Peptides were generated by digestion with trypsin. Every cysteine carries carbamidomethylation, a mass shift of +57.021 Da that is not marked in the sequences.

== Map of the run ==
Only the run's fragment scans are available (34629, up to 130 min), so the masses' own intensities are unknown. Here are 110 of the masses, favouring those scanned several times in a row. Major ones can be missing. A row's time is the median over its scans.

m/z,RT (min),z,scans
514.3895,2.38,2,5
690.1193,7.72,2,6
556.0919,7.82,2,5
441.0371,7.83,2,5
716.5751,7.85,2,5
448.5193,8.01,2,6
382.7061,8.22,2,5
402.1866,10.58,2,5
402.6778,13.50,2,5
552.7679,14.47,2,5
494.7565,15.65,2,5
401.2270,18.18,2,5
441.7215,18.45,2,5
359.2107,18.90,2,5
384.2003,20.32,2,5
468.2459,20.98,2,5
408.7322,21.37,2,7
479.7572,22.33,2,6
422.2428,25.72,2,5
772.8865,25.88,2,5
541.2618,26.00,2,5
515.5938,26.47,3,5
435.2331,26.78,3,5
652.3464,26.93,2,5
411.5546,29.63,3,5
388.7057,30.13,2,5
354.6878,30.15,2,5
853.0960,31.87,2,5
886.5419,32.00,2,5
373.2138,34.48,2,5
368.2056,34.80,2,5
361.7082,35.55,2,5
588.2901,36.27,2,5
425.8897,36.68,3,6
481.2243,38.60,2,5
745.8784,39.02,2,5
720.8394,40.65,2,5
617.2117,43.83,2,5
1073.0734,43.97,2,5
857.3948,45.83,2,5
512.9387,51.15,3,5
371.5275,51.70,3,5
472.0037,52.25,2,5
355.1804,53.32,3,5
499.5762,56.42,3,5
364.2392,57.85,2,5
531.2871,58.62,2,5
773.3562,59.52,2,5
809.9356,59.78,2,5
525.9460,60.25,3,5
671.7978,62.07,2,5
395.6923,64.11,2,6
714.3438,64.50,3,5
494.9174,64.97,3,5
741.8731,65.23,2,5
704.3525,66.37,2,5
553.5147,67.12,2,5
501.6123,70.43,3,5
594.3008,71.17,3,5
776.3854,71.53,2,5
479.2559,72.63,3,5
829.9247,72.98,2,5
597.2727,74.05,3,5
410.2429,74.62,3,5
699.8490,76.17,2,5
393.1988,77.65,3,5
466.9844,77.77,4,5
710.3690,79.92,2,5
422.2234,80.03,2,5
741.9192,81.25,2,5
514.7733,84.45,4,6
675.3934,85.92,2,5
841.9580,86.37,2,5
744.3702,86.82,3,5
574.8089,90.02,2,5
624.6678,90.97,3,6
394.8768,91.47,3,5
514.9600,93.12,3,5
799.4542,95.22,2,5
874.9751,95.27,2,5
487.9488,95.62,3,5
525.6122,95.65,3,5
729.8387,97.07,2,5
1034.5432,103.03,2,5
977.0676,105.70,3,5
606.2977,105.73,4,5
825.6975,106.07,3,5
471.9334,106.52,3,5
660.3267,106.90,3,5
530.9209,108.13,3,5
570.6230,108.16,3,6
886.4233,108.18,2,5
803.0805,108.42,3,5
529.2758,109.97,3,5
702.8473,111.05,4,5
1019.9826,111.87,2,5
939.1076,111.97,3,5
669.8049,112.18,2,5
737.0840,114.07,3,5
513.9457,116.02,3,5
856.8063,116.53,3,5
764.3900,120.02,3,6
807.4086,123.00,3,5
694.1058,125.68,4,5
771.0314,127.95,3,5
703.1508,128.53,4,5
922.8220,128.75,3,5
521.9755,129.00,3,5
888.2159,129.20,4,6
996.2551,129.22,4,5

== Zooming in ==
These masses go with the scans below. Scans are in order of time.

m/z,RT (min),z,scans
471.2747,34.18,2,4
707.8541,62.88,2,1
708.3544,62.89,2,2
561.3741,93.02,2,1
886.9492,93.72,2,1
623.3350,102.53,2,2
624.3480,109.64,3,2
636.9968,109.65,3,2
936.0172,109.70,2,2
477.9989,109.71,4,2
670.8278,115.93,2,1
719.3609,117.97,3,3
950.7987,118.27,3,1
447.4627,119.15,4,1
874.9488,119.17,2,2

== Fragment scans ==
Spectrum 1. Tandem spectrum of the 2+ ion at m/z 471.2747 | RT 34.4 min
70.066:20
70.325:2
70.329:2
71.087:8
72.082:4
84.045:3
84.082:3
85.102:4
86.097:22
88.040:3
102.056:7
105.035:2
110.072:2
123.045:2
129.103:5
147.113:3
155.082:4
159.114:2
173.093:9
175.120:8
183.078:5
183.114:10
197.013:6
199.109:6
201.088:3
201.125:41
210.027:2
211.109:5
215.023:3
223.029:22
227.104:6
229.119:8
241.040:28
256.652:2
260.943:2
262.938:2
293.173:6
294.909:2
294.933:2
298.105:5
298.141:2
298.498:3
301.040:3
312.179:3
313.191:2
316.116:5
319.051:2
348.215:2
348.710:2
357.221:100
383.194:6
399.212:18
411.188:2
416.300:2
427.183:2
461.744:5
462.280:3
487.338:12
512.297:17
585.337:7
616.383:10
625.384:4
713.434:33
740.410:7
Potential peptides: {"EVPEAIRK": "confident, 99%"}
Explained peaks:
70.066	Imm-P
72.082	Imm-V
84.045	Imm-E-H2O
84.082	Imm-K-NH3
86.097	Imm-L/I
102.056	a1
129.103	y1-H2O
147.113	y1
199.109	int. PE-CO
201.125	a2
211.109	b2-H2O
227.104	int. PE
229.119	b2
298.141	int. PEA
348.215	y6-H2O++
348.710	y6-NH3++
357.221	y6++
416.300	y3
487.338	y4
616.383	y5
713.434	y6
Likely also present: EADIISHR (2+, m/z 470.75): y1 175.120, b2 201.088, y2 312.179, b3 316.116, y3 399.212, y4 512.297, y5 625.384, y6 740.410

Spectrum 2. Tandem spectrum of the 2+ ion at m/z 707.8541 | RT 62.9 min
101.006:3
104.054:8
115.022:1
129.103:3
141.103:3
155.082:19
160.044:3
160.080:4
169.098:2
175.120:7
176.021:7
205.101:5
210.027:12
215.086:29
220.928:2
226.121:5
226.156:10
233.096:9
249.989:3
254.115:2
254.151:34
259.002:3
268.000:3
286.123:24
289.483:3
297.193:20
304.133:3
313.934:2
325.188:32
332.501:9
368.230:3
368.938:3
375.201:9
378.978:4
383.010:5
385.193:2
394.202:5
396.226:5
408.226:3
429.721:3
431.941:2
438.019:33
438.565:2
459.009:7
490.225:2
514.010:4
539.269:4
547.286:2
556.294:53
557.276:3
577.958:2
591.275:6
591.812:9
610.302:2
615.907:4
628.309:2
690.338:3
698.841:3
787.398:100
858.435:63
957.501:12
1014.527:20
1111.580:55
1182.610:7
Potential peptides: {"MTAPGVAPVTDAER": "confident, 99%"}
Explained peaks:
104.054	Imm-M
141.103	int. AP-CO
155.082	int. PG
169.098	int. AP
175.120	y1
205.101	a2
215.086	b2-H2O
226.121	int. APG
233.096	b2
254.151	int. PGV
286.123	b3-H2O
304.133	b3
325.188	int. APGV
375.201	y3
385.193	y7-H2O++
394.202	y7++
429.721	y8++
490.225	y4
539.269	b6-H2O
547.286	y11-H2O++
556.294	y11++
557.276	b6
591.275	y5
591.812	y12++
610.302	b7-H2O
628.309	b7
690.338	y6
787.398	y7
858.435	y8
957.501	y9
1014.527	y10
1111.580	y11
1182.610	y12

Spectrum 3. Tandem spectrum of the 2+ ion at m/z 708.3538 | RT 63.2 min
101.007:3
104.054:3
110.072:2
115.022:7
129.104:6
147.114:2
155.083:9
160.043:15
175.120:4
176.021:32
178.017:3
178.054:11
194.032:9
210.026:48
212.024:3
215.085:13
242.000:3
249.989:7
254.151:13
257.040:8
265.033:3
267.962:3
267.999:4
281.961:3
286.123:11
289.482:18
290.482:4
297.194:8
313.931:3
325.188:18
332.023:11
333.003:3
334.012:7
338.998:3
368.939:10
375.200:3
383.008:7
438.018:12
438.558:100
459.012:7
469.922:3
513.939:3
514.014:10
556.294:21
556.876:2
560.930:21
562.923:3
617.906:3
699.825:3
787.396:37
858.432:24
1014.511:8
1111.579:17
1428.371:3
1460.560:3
Potential peptides: {"MTAPGVAPVTDAER at M+1": "fairly confident, 90%"}
Explained peaks:
104.054	Imm-M
175.120	y1
215.085	b2-H2O
254.151	int. PGV
286.123	b3-H2O
325.188	int. APGV
375.200	y3
556.294	y11++
787.396	y7
858.432	y8
1111.579	y11

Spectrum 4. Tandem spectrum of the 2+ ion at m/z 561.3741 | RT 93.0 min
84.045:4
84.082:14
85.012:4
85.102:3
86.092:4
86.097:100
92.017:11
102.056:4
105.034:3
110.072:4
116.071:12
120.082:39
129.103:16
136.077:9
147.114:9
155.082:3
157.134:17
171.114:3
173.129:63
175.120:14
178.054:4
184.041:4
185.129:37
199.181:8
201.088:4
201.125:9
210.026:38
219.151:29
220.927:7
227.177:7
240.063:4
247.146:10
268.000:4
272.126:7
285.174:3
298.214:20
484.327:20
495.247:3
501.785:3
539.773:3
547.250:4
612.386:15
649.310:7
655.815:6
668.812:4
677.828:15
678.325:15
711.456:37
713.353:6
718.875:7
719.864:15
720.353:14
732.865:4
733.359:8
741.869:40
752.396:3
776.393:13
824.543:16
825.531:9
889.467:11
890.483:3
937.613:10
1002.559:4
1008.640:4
Potential peptides: {"IALIVQPVLR": "confident, 99%"}
Explained peaks:
84.045	Imm-Q-NH3
86.097	Imm-L/I
157.134	a2
175.120	y1
185.129	b2
298.214	b3
484.327	y4
612.386	y5
711.456	y6
824.543	y7

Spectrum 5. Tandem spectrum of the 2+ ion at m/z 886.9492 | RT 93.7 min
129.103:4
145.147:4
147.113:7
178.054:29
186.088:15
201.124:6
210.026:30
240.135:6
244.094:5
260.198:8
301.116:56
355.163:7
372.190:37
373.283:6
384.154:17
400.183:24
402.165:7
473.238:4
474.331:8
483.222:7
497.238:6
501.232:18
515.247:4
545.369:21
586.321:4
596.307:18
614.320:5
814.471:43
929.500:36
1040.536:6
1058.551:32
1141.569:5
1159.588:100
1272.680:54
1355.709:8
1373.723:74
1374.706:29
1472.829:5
Potential peptides: {"GGADVTLTEDGPDATILK": "confident, 99%"}
Explained peaks:
129.103	y1-H2O
147.113	y1
186.088	b3
201.124	int. VT
244.094	int. GAD
260.198	y2
301.116	b4
372.190	a5
373.283	y3
400.183	b5
473.238	a6
474.331	y4
483.222	b6-H2O
501.232	b6
545.369	y5
586.321	a7
596.307	b7-H2O
614.320	b7
814.471	y8
929.500	y9
1040.536	y10-H2O
1058.551	y10
1141.569	y11-H2O
1159.588	y11
1272.680	y12
1355.709	y13-H2O
1373.723	y13

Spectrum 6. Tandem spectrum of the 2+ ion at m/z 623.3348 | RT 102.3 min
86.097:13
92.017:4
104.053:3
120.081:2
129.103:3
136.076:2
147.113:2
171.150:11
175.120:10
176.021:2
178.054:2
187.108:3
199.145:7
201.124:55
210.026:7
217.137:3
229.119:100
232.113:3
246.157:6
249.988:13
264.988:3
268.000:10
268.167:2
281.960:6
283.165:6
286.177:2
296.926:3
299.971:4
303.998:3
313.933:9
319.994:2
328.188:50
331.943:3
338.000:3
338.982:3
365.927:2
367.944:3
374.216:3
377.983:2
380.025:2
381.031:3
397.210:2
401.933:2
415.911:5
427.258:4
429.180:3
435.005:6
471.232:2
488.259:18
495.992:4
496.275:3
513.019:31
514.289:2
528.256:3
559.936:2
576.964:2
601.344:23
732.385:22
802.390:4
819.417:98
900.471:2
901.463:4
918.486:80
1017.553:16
Potential peptides: {"DLVVSMLNQAR": "confident, 99%"}
Explained peaks:
86.097	Imm-L/I
104.053	Imm-M
171.150	int. VV-CO
175.120	y1
187.108	int. VS
199.145	int. VV
201.124	a2
229.119	b2
246.157	y2
268.167	int. VVS-H2O
286.177	int. VVS
328.188	b3
374.216	y3
427.258	b4
471.232	y4-NH3
488.259	y4
496.275	b5-H2O
514.289	b5
601.344	y5
732.385	y6
802.390	y7-NH3
819.417	y7
900.471	y8-H2O
901.463	y8-NH3
918.486	y8
1017.553	y9

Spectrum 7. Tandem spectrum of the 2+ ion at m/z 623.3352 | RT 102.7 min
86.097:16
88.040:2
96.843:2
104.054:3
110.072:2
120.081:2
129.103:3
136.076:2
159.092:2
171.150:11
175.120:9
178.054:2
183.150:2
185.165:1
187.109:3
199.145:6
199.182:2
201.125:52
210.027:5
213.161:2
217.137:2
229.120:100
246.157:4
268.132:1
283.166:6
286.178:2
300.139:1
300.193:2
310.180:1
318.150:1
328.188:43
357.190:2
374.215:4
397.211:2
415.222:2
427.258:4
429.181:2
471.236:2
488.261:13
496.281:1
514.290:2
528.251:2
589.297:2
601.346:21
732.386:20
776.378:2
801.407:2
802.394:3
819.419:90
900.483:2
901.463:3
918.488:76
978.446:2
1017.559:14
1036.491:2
Same precursor as scan 6 and at about the same time. Recurring here: that scan's y2, y3, y4, y5, y6, y7, y8 and y9.
Potential peptides: {"DLVVSMLNQAR": "confident, 99%"}
Explained peaks:
86.097	Imm-L/I
88.040	a1
104.054	Imm-M
171.150	int. VV-CO
175.120	y1
185.165	int. LV-CO
187.109	int. VS
199.145	int. VV
201.125	a2
213.161	int. LV
229.120	b2
246.157	y2
286.178	int. VVS
300.139	int. VSM-H2O
300.193	a3
310.180	b3-H2O
318.150	int. VSM
328.188	b3
357.190	y3-NH3
374.215	y3
427.258	b4
471.236	y4-NH3
488.261	y4
496.281	b5-H2O
514.290	b5
601.346	y5
732.386	y6
801.407	y7-H2O
802.394	y7-NH3
819.419	y7
900.483	y8-H2O
901.463	y8-NH3
918.488	y8
1017.559	y9

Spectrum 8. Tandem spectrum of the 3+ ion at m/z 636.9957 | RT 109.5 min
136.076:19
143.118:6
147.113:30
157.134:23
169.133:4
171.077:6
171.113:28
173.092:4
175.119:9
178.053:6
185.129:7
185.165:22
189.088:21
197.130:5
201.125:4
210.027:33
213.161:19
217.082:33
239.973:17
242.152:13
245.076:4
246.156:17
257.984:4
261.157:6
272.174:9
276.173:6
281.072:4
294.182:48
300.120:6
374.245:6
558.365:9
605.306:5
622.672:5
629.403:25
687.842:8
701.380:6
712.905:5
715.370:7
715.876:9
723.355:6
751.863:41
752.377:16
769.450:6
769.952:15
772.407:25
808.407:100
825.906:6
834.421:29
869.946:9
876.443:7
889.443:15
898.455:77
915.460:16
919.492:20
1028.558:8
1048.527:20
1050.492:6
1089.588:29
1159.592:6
Potential peptides: not identified

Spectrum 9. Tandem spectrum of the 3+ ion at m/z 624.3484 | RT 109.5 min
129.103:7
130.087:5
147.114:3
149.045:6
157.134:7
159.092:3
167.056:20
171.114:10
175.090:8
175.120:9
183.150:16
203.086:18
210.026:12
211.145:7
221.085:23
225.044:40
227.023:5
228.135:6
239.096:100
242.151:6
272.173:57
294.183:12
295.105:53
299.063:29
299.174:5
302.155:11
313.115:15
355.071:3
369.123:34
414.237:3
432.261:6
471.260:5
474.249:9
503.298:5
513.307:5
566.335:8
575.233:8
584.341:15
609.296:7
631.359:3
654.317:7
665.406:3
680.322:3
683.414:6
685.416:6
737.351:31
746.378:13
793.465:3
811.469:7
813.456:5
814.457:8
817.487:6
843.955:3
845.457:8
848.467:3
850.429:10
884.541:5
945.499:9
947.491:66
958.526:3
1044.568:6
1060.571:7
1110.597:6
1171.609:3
Potential peptides: {"LGATAVAVQLPIGAEADFK": "confident, 99%"}
Explained peaks:
129.103	y1-H2O
130.087	y1-NH3
147.114	y1
171.114	b2
242.151	b3
294.183	y2
299.174	int. AVQ
414.237	b5
474.249	y9++
513.307	b6
566.335	b7-H2O
584.341	b7
609.296	y5
665.406	b8-H2O
680.322	y6
683.414	b8
737.351	y7
793.465	b9-H2O
811.469	b9
850.429	y8
947.491	y9
1060.571	y10
1171.609	y11-NH3
Likely also present: LDKVIFTPLVDQAASVR (3+, m/z 624.69): y1 175.120, y4 432.261, y5 503.298, y6 631.359, y7 746.378, b7 817.487, y8 845.457

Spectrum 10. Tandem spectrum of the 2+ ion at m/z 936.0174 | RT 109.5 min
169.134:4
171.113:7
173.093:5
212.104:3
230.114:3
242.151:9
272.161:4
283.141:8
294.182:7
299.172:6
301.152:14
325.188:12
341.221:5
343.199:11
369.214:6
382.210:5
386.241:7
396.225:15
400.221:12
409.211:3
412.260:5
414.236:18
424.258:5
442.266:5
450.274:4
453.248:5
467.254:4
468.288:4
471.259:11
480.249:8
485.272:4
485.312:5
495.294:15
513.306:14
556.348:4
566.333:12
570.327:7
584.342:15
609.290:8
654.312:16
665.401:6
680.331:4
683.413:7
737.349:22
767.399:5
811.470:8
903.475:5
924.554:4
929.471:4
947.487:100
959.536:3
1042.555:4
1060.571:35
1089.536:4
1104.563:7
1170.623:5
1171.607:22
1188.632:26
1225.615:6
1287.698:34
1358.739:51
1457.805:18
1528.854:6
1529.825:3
Same neutral mass as scan 9, in a different charge state and at about the same time. Recurring here: scan 9's b8, b9, y2, y5, y6, y7, y9 and y10.
Potential peptides: {"LGATAVAVQLPIGAEADFK": "confident, 99%"}
Explained peaks:
171.113	b2
173.093	int. AT
212.104	int. GAT-H2O
230.114	int. GAT
242.151	b3
272.161	int. TAV
294.182	y2
299.172	int. AVQ
301.152	int. GATA
325.188	b4-H2O
341.221	int. VQL
343.199	b4
386.241	a5
396.225	b5-H2O
409.211	y3
412.260	int. AVQL
414.236	b5
480.249	y4
485.312	a6
495.294	b6-H2O
513.306	b6
556.348	a7
566.333	b7-H2O
584.342	b7
609.290	y5
665.401	b8-H2O
680.331	y6
683.413	b8
737.349	y7
811.470	b9
924.554	b10
929.471	y9-H2O
947.487	y9
1042.555	y10-H2O
1060.571	y10
1170.623	y11-H2O
1171.607	y11-NH3
1188.632	y11
1287.698	y12
1358.739	y13
1457.805	y14
1528.854	y15

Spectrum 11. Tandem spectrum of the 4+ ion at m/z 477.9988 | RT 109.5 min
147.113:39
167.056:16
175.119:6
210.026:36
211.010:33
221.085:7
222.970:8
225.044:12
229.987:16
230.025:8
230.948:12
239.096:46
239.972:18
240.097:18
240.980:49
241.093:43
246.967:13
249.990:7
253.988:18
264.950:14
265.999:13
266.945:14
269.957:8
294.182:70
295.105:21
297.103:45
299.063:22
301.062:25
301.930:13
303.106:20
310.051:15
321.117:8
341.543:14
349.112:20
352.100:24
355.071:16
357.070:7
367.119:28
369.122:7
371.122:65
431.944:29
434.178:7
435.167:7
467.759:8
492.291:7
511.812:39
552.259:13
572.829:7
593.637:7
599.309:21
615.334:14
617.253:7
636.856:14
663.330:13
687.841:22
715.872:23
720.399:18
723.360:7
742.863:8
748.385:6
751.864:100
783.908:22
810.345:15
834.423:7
Potential peptides: none found

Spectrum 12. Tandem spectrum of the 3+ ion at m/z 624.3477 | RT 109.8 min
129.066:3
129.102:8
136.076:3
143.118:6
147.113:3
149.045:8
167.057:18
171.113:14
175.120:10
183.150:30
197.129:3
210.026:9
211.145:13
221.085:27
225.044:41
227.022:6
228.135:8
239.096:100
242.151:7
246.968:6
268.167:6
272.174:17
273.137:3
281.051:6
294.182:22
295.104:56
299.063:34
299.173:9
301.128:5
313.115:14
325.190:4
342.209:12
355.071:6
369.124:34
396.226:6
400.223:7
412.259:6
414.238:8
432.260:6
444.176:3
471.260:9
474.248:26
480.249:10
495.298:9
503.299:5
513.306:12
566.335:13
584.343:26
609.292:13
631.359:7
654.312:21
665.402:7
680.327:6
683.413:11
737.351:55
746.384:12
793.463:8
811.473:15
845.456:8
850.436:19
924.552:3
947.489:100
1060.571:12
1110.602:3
The same neutral mass as scan 10, at another charge and at about the same time. Shared peaks include scan 10's b10, y2, y4, y5, y6, y7, y9 and y10.
Potential peptides: {"LGATAVAVQLPIGAEADFK": "confident, 99%"}
Explained peaks:
129.066	int. GA
129.102	y1-H2O
143.118	a2
147.113	y1
171.113	b2
183.150	int. LP-CO
211.145	int. LP
228.135	int. VQ
242.151	b3
268.167	int. PIG
294.182	y2
299.173	int. AVQ
325.190	b4-H2O
396.226	b5-H2O
412.259	int. AVQL
414.238	b5
474.248	y9++
480.249	y4
495.298	b6-H2O
513.306	b6
566.335	b7-H2O
584.343	b7
609.292	y5
665.402	b8-H2O
680.327	y6
683.413	b8
737.351	y7
793.463	b9-H2O
811.473	b9
850.436	y8
924.552	b10
947.489	y9
1060.571	y10
Likely also present: LDKVIFTPLVDQAASVR (3+, m/z 624.69): y1 175.120, y4 432.260, y5 503.299, y6 631.359, y7 746.384, y8 845.456

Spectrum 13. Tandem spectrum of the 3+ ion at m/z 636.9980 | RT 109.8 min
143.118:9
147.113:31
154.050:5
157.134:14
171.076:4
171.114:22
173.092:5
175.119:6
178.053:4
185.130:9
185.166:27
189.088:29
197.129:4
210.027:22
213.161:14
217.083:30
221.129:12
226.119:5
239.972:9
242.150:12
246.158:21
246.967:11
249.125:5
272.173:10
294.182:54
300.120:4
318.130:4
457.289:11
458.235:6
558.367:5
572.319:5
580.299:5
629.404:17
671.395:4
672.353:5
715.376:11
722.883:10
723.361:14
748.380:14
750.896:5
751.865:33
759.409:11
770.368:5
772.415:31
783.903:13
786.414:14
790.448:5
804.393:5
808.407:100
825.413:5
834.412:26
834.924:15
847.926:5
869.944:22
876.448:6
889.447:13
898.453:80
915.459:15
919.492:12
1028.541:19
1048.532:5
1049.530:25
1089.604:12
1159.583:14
Potential peptides: {"TAGLADMALAIMQGRPHR": "doubtful, 25%", "LGATAVAVQLPIGAEADFK + a potassium ion in place of a proton (+37.956 Da) (site open)": "doubtful, 10%"}
Explained peaks (best match):
173.092	b2
175.119	y1
748.380	y13++
783.903	y14++
915.459	b10
1028.541	b11
1159.583	b12

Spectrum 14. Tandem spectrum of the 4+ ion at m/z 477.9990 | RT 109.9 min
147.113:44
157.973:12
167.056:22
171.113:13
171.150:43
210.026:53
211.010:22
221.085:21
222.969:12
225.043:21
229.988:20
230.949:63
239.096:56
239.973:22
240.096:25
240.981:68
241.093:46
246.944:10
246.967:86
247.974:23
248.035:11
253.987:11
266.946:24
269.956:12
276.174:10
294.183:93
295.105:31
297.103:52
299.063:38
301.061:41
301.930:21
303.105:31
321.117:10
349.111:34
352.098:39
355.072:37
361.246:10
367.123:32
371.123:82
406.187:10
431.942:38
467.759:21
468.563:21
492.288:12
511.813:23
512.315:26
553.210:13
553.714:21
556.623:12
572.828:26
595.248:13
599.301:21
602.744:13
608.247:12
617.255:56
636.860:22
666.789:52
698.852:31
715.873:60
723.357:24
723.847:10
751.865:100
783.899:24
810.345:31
Potential peptides: no confident match

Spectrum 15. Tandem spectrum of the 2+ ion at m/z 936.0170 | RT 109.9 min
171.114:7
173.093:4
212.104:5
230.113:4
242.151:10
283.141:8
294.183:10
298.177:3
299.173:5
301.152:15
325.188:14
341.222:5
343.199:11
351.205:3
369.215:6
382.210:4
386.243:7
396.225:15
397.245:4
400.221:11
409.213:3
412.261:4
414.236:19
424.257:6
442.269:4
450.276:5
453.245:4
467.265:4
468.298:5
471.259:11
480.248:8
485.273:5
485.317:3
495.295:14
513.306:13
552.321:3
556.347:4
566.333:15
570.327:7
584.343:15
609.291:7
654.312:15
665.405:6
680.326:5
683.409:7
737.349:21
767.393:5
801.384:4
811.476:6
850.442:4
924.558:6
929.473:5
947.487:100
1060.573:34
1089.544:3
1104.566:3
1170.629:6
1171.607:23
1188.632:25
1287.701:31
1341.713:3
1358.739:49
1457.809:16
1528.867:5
Same precursor as scan 10 and at about the same time. Shared peaks include scan 10's y6, y7, y9, y10, y11, y12, y13 and y14.
Potential peptides: {"LGATAVAVQLPIGAEADFK": "confident, 99%"}
Explained peaks:
171.114	b2
173.093	int. AT
212.104	int. GAT-H2O
230.113	int. GAT
242.151	b3
294.183	y2
299.173	int. AVQ
301.152	int. GATA
325.188	b4-H2O
341.222	int. VQL
343.199	b4
386.243	a5
396.225	b5-H2O
409.213	y3
412.261	int. AVQL
414.236	b5
480.248	y4
495.295	b6-H2O
513.306	b6
556.347	a7
566.333	b7-H2O
584.343	b7
609.291	y5
665.405	b8-H2O
680.326	y6
683.409	b8
737.349	y7
811.476	b9
850.442	y8
924.558	b10
929.473	y9-H2O
947.487	y9
1060.573	y10
1170.629	y11-H2O
1171.607	y11-NH3
1188.632	y11
1287.701	y12
1341.713	y13-NH3
1358.739	y13
1457.809	y14

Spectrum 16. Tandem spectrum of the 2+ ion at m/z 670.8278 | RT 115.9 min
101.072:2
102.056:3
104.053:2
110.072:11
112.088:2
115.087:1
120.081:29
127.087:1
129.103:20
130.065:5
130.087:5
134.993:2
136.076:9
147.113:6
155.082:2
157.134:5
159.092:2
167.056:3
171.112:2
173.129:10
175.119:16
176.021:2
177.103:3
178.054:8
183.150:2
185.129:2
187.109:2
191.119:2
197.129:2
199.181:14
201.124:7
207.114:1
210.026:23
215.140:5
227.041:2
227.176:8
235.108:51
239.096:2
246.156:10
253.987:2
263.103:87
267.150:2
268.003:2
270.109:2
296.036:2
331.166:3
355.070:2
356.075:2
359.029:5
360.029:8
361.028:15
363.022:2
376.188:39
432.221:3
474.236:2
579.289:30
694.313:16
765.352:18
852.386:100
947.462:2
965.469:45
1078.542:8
Potential peptides: {"DFLISADFGEAR": "confident, 99%"}
Explained peaks:
102.056	Imm-E
112.088	Imm-R-NH3
120.081	Imm-F
173.129	int. IS-CO
175.119	y1
199.181	int. LI-CO
201.124	int. IS
227.176	int. LI
235.108	a2
246.156	y2
263.103	b2
376.188	b3
432.221	y4
474.236	y9-H2O++
579.289	y5
694.313	y6
765.352	y7
852.386	y8
947.462	y9-H2O
965.469	y9

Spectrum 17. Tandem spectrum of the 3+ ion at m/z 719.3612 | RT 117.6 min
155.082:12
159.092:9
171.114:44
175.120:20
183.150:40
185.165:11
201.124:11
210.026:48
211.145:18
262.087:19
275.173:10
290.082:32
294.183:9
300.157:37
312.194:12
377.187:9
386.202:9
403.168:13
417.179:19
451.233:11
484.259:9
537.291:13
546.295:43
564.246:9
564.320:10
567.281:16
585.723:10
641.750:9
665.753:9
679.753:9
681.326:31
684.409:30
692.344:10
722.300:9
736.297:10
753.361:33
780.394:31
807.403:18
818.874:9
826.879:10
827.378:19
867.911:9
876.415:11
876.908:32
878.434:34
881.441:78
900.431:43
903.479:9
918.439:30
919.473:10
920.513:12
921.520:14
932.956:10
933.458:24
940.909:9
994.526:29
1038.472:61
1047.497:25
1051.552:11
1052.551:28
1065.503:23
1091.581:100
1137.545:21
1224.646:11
Potential peptides: {"EPKPGFDFFPLTVNYQEK": "fairly confident, 90%"}
Explained peaks:
294.183	int. PLT-H2O
312.194	int. PLT
377.187	b7-H2O++
386.202	y3-H2O
417.179	int. PGFD
537.291	y9-H2O++
546.295	y9++
564.246	int. PGFDF
567.281	y4
681.326	y5
753.361	b7-H2O
780.394	y6
881.441	y7
900.431	b8-H2O
918.439	b8
994.526	y8
1047.497	b9-H2O
1065.503	b9
1091.581	y9

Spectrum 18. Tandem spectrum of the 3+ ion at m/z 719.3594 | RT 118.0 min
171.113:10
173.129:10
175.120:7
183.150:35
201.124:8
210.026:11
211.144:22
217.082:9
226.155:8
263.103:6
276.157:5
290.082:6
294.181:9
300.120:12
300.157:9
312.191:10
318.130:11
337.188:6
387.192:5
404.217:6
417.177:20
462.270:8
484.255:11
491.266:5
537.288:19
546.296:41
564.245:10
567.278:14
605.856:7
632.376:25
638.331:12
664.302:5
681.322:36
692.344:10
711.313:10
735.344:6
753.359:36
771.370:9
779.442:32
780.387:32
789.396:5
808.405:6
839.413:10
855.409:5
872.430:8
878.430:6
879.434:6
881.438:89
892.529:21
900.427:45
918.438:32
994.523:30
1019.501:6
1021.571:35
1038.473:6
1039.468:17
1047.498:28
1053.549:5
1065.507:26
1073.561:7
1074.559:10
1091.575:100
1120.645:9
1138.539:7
Same precursor as scan 17 and at about the same time. The peaks in common include scan 17's b9, y4, y5, y6, y7, y8, y9 and y9++.
Potential peptides: {"EPKPGFDFFPLTVNYQEK": "confident, 99%"}
Explained peaks:
173.129	int. TV-CO
183.150	int. PL-CO
201.124	int. TV
211.144	int. PL
226.155	int. PK
263.103	int. FD
276.157	y2
294.181	int. PLT-H2O
312.191	int. PLT
337.188	b3-H2O
387.192	y3-NH3
404.217	y3
417.177	int. PGFD
491.266	b5-H2O
537.288	y9-H2O++
546.296	y9++
564.245	int. PGFDF
567.278	y4
638.331	b11++
664.302	y5-NH3
681.322	y5
711.313	int. PGFDFF
753.359	b7-H2O
771.370	b7
780.387	y6
881.438	y7
900.427	b8-H2O
918.438	b8
994.523	y8
1047.498	b9-H2O
1065.507	b9
1073.561	y9-H2O
1074.559	y9-NH3
1091.575	y9

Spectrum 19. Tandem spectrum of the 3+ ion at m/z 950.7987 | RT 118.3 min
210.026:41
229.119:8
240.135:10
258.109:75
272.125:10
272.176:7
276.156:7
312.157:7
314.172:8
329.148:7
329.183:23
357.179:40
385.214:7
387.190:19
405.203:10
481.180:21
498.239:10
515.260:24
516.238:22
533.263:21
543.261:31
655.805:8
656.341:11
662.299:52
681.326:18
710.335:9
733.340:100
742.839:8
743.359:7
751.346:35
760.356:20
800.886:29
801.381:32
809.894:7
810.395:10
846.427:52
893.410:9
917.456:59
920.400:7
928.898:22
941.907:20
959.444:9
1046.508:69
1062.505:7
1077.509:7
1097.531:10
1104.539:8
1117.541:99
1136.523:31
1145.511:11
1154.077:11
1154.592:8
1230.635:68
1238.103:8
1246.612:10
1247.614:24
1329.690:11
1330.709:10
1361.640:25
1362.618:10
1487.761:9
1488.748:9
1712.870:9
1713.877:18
Potential peptides: {"GAEVWIDGGHNPGAGTVIAEALAEQEEK at M+2": "confident, 99%"}
Explained peaks:
229.119	int. EV
258.109	b3
272.125	int. AEA
276.156	y2
314.172	int. IAE
329.148	int. AEQ
329.183	a4
357.179	b4
387.190	y3-H2O
405.203	y3
516.238	y4-NH3
533.263	y4
543.261	b5
656.341	b6
662.299	y5
681.326	b14++
733.340	y6
751.346	b16-H2O++
760.356	b16++
800.886	b17-H2O++
801.381	b17-NH3++
809.894	b17++
810.395	b8-H2O
846.427	y7
917.456	y8
1046.508	y9
1117.541	y10
1136.523	b11
1230.635	y11
1238.103	y24-NH3++
1246.612	y24++
1329.690	y12
1361.640	b14
1487.761	y14
1712.870	y17
1713.877	b18-H2O

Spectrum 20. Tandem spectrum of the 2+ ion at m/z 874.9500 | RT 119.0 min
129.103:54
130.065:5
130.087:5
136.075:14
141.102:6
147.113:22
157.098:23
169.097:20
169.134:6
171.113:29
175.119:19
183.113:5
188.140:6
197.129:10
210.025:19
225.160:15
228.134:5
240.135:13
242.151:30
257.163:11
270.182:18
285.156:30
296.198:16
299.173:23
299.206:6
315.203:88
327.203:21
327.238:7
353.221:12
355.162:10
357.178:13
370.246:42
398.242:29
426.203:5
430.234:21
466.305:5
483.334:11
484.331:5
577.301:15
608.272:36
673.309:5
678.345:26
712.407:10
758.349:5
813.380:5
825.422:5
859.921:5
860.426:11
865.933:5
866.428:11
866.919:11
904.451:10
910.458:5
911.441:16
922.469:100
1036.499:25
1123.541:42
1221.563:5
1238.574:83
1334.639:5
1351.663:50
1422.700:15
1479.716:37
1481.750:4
Potential peptides: {"GVLGALDSNPFTFDPAK": "confident, 99%"}
Explained peaks:
129.103	a2
130.087	y1-NH3
141.102	int. PA-CO
147.113	y1
157.098	b2
169.097	int. PA
171.113	int. LG
242.151	int. LGA
270.182	b3
315.203	y3
327.203	b4
357.178	int. GALD
370.246	a5
398.242	b5
430.234	y4
577.301	y5
608.272	int. PFTFD
678.345	y6
825.422	y7
866.428	precursor-NH3++
904.451	y8-H2O
922.469	y8
1123.541	y10
1238.574	y11
1334.639	y12-NH3
1351.663	y12
1422.700	y13
1479.716	y14

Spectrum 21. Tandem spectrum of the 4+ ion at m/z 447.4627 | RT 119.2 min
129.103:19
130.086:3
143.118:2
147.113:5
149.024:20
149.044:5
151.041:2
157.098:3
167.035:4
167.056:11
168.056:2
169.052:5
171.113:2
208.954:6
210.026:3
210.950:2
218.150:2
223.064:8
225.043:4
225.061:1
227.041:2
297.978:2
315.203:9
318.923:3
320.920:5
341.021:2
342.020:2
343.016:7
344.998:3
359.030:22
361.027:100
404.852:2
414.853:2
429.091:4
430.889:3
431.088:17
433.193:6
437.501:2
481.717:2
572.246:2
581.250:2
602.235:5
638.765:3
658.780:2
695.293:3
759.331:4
Potential peptides: {"GVLGALDSNPFTFDPAK, carrying a calcium ion in place of two protons (+37.947 Da) at an undetermined site": "tentative, 40%"}
Explained peaks:
129.103	a2
130.086	y1-NH3
147.113	y1
157.098	b2
218.150	y2
315.203	y3
638.765	y11++
695.293	y12++
759.331	y14++

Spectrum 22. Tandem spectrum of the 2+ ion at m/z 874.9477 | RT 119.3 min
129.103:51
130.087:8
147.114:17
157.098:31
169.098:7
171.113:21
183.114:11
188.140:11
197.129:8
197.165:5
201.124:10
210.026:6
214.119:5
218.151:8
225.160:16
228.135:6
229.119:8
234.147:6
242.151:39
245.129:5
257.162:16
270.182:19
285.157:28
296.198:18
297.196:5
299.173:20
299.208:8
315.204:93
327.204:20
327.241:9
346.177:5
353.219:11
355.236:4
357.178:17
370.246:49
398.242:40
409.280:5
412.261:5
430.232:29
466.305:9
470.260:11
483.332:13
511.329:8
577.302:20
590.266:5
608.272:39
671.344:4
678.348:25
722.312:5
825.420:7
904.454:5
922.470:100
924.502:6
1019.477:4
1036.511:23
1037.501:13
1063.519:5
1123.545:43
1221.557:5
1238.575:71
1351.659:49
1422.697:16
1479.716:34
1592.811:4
The same precursor as scan 20 and at about the same time. The peaks in common include that scan's y6, y7, y8, y10, y11, y12, y13 and y14.
Potential peptides: {"GVLGALDSNPFTFDPAK": "confident, 99%"}
Explained peaks:
129.103	a2
130.087	y1-NH3
147.114	y1
157.098	b2
169.098	int. PA
171.113	int. LG
201.124	y2-NH3
218.151	y2
229.119	int. LD
242.151	int. LGA
245.129	int. PF
270.182	b3
297.196	y3-H2O
299.208	a4
315.204	y3
327.204	b4
346.177	int. PFT
355.236	int. LGAL
357.178	int. GALD
370.246	a5
398.242	b5
430.232	y4
483.332	a6
511.329	b6
577.302	y5
608.272	int. PFTFD
678.348	y6
825.420	y7
904.454	y8-H2O
922.470	y8
1036.511	y9
1123.545	y10
1221.557	y11-NH3
1238.575	y11
1351.659	y12
1422.697	y13
1479.716	y14
1592.811	y15

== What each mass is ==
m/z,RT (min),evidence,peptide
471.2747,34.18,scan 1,EVPEAIRK
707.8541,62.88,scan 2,MTAPGVAPVTDAER
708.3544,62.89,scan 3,MTAPGVAPVTDAER at M+1
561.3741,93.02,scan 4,IALIVQPVLR
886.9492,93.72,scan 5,GGADVTLTEDGPDATILK
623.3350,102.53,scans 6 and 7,DLVVSMLNQAR
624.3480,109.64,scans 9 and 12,LGATAVAVQLPIGAEADFK
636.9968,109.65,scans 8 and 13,TAGLADMALAIMQGRPHR (only a guess)
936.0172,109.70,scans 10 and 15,LGATAVAVQLPIGAEADFK
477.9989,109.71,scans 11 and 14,unassigned
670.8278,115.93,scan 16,DFLISADFGEAR
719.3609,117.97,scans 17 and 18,EPKPGFDFFPLTVNYQEK
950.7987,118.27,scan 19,GAEVWIDGGHNPGAGTVIAEALAEQEEK at M+2
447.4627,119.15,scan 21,GVLGALDSNPFTFDPAK with a calcium ion in place of two protons (+37.947 Da); the site is not settled (only a guess)
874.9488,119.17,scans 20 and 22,GVLGALDSNPFTFDPAK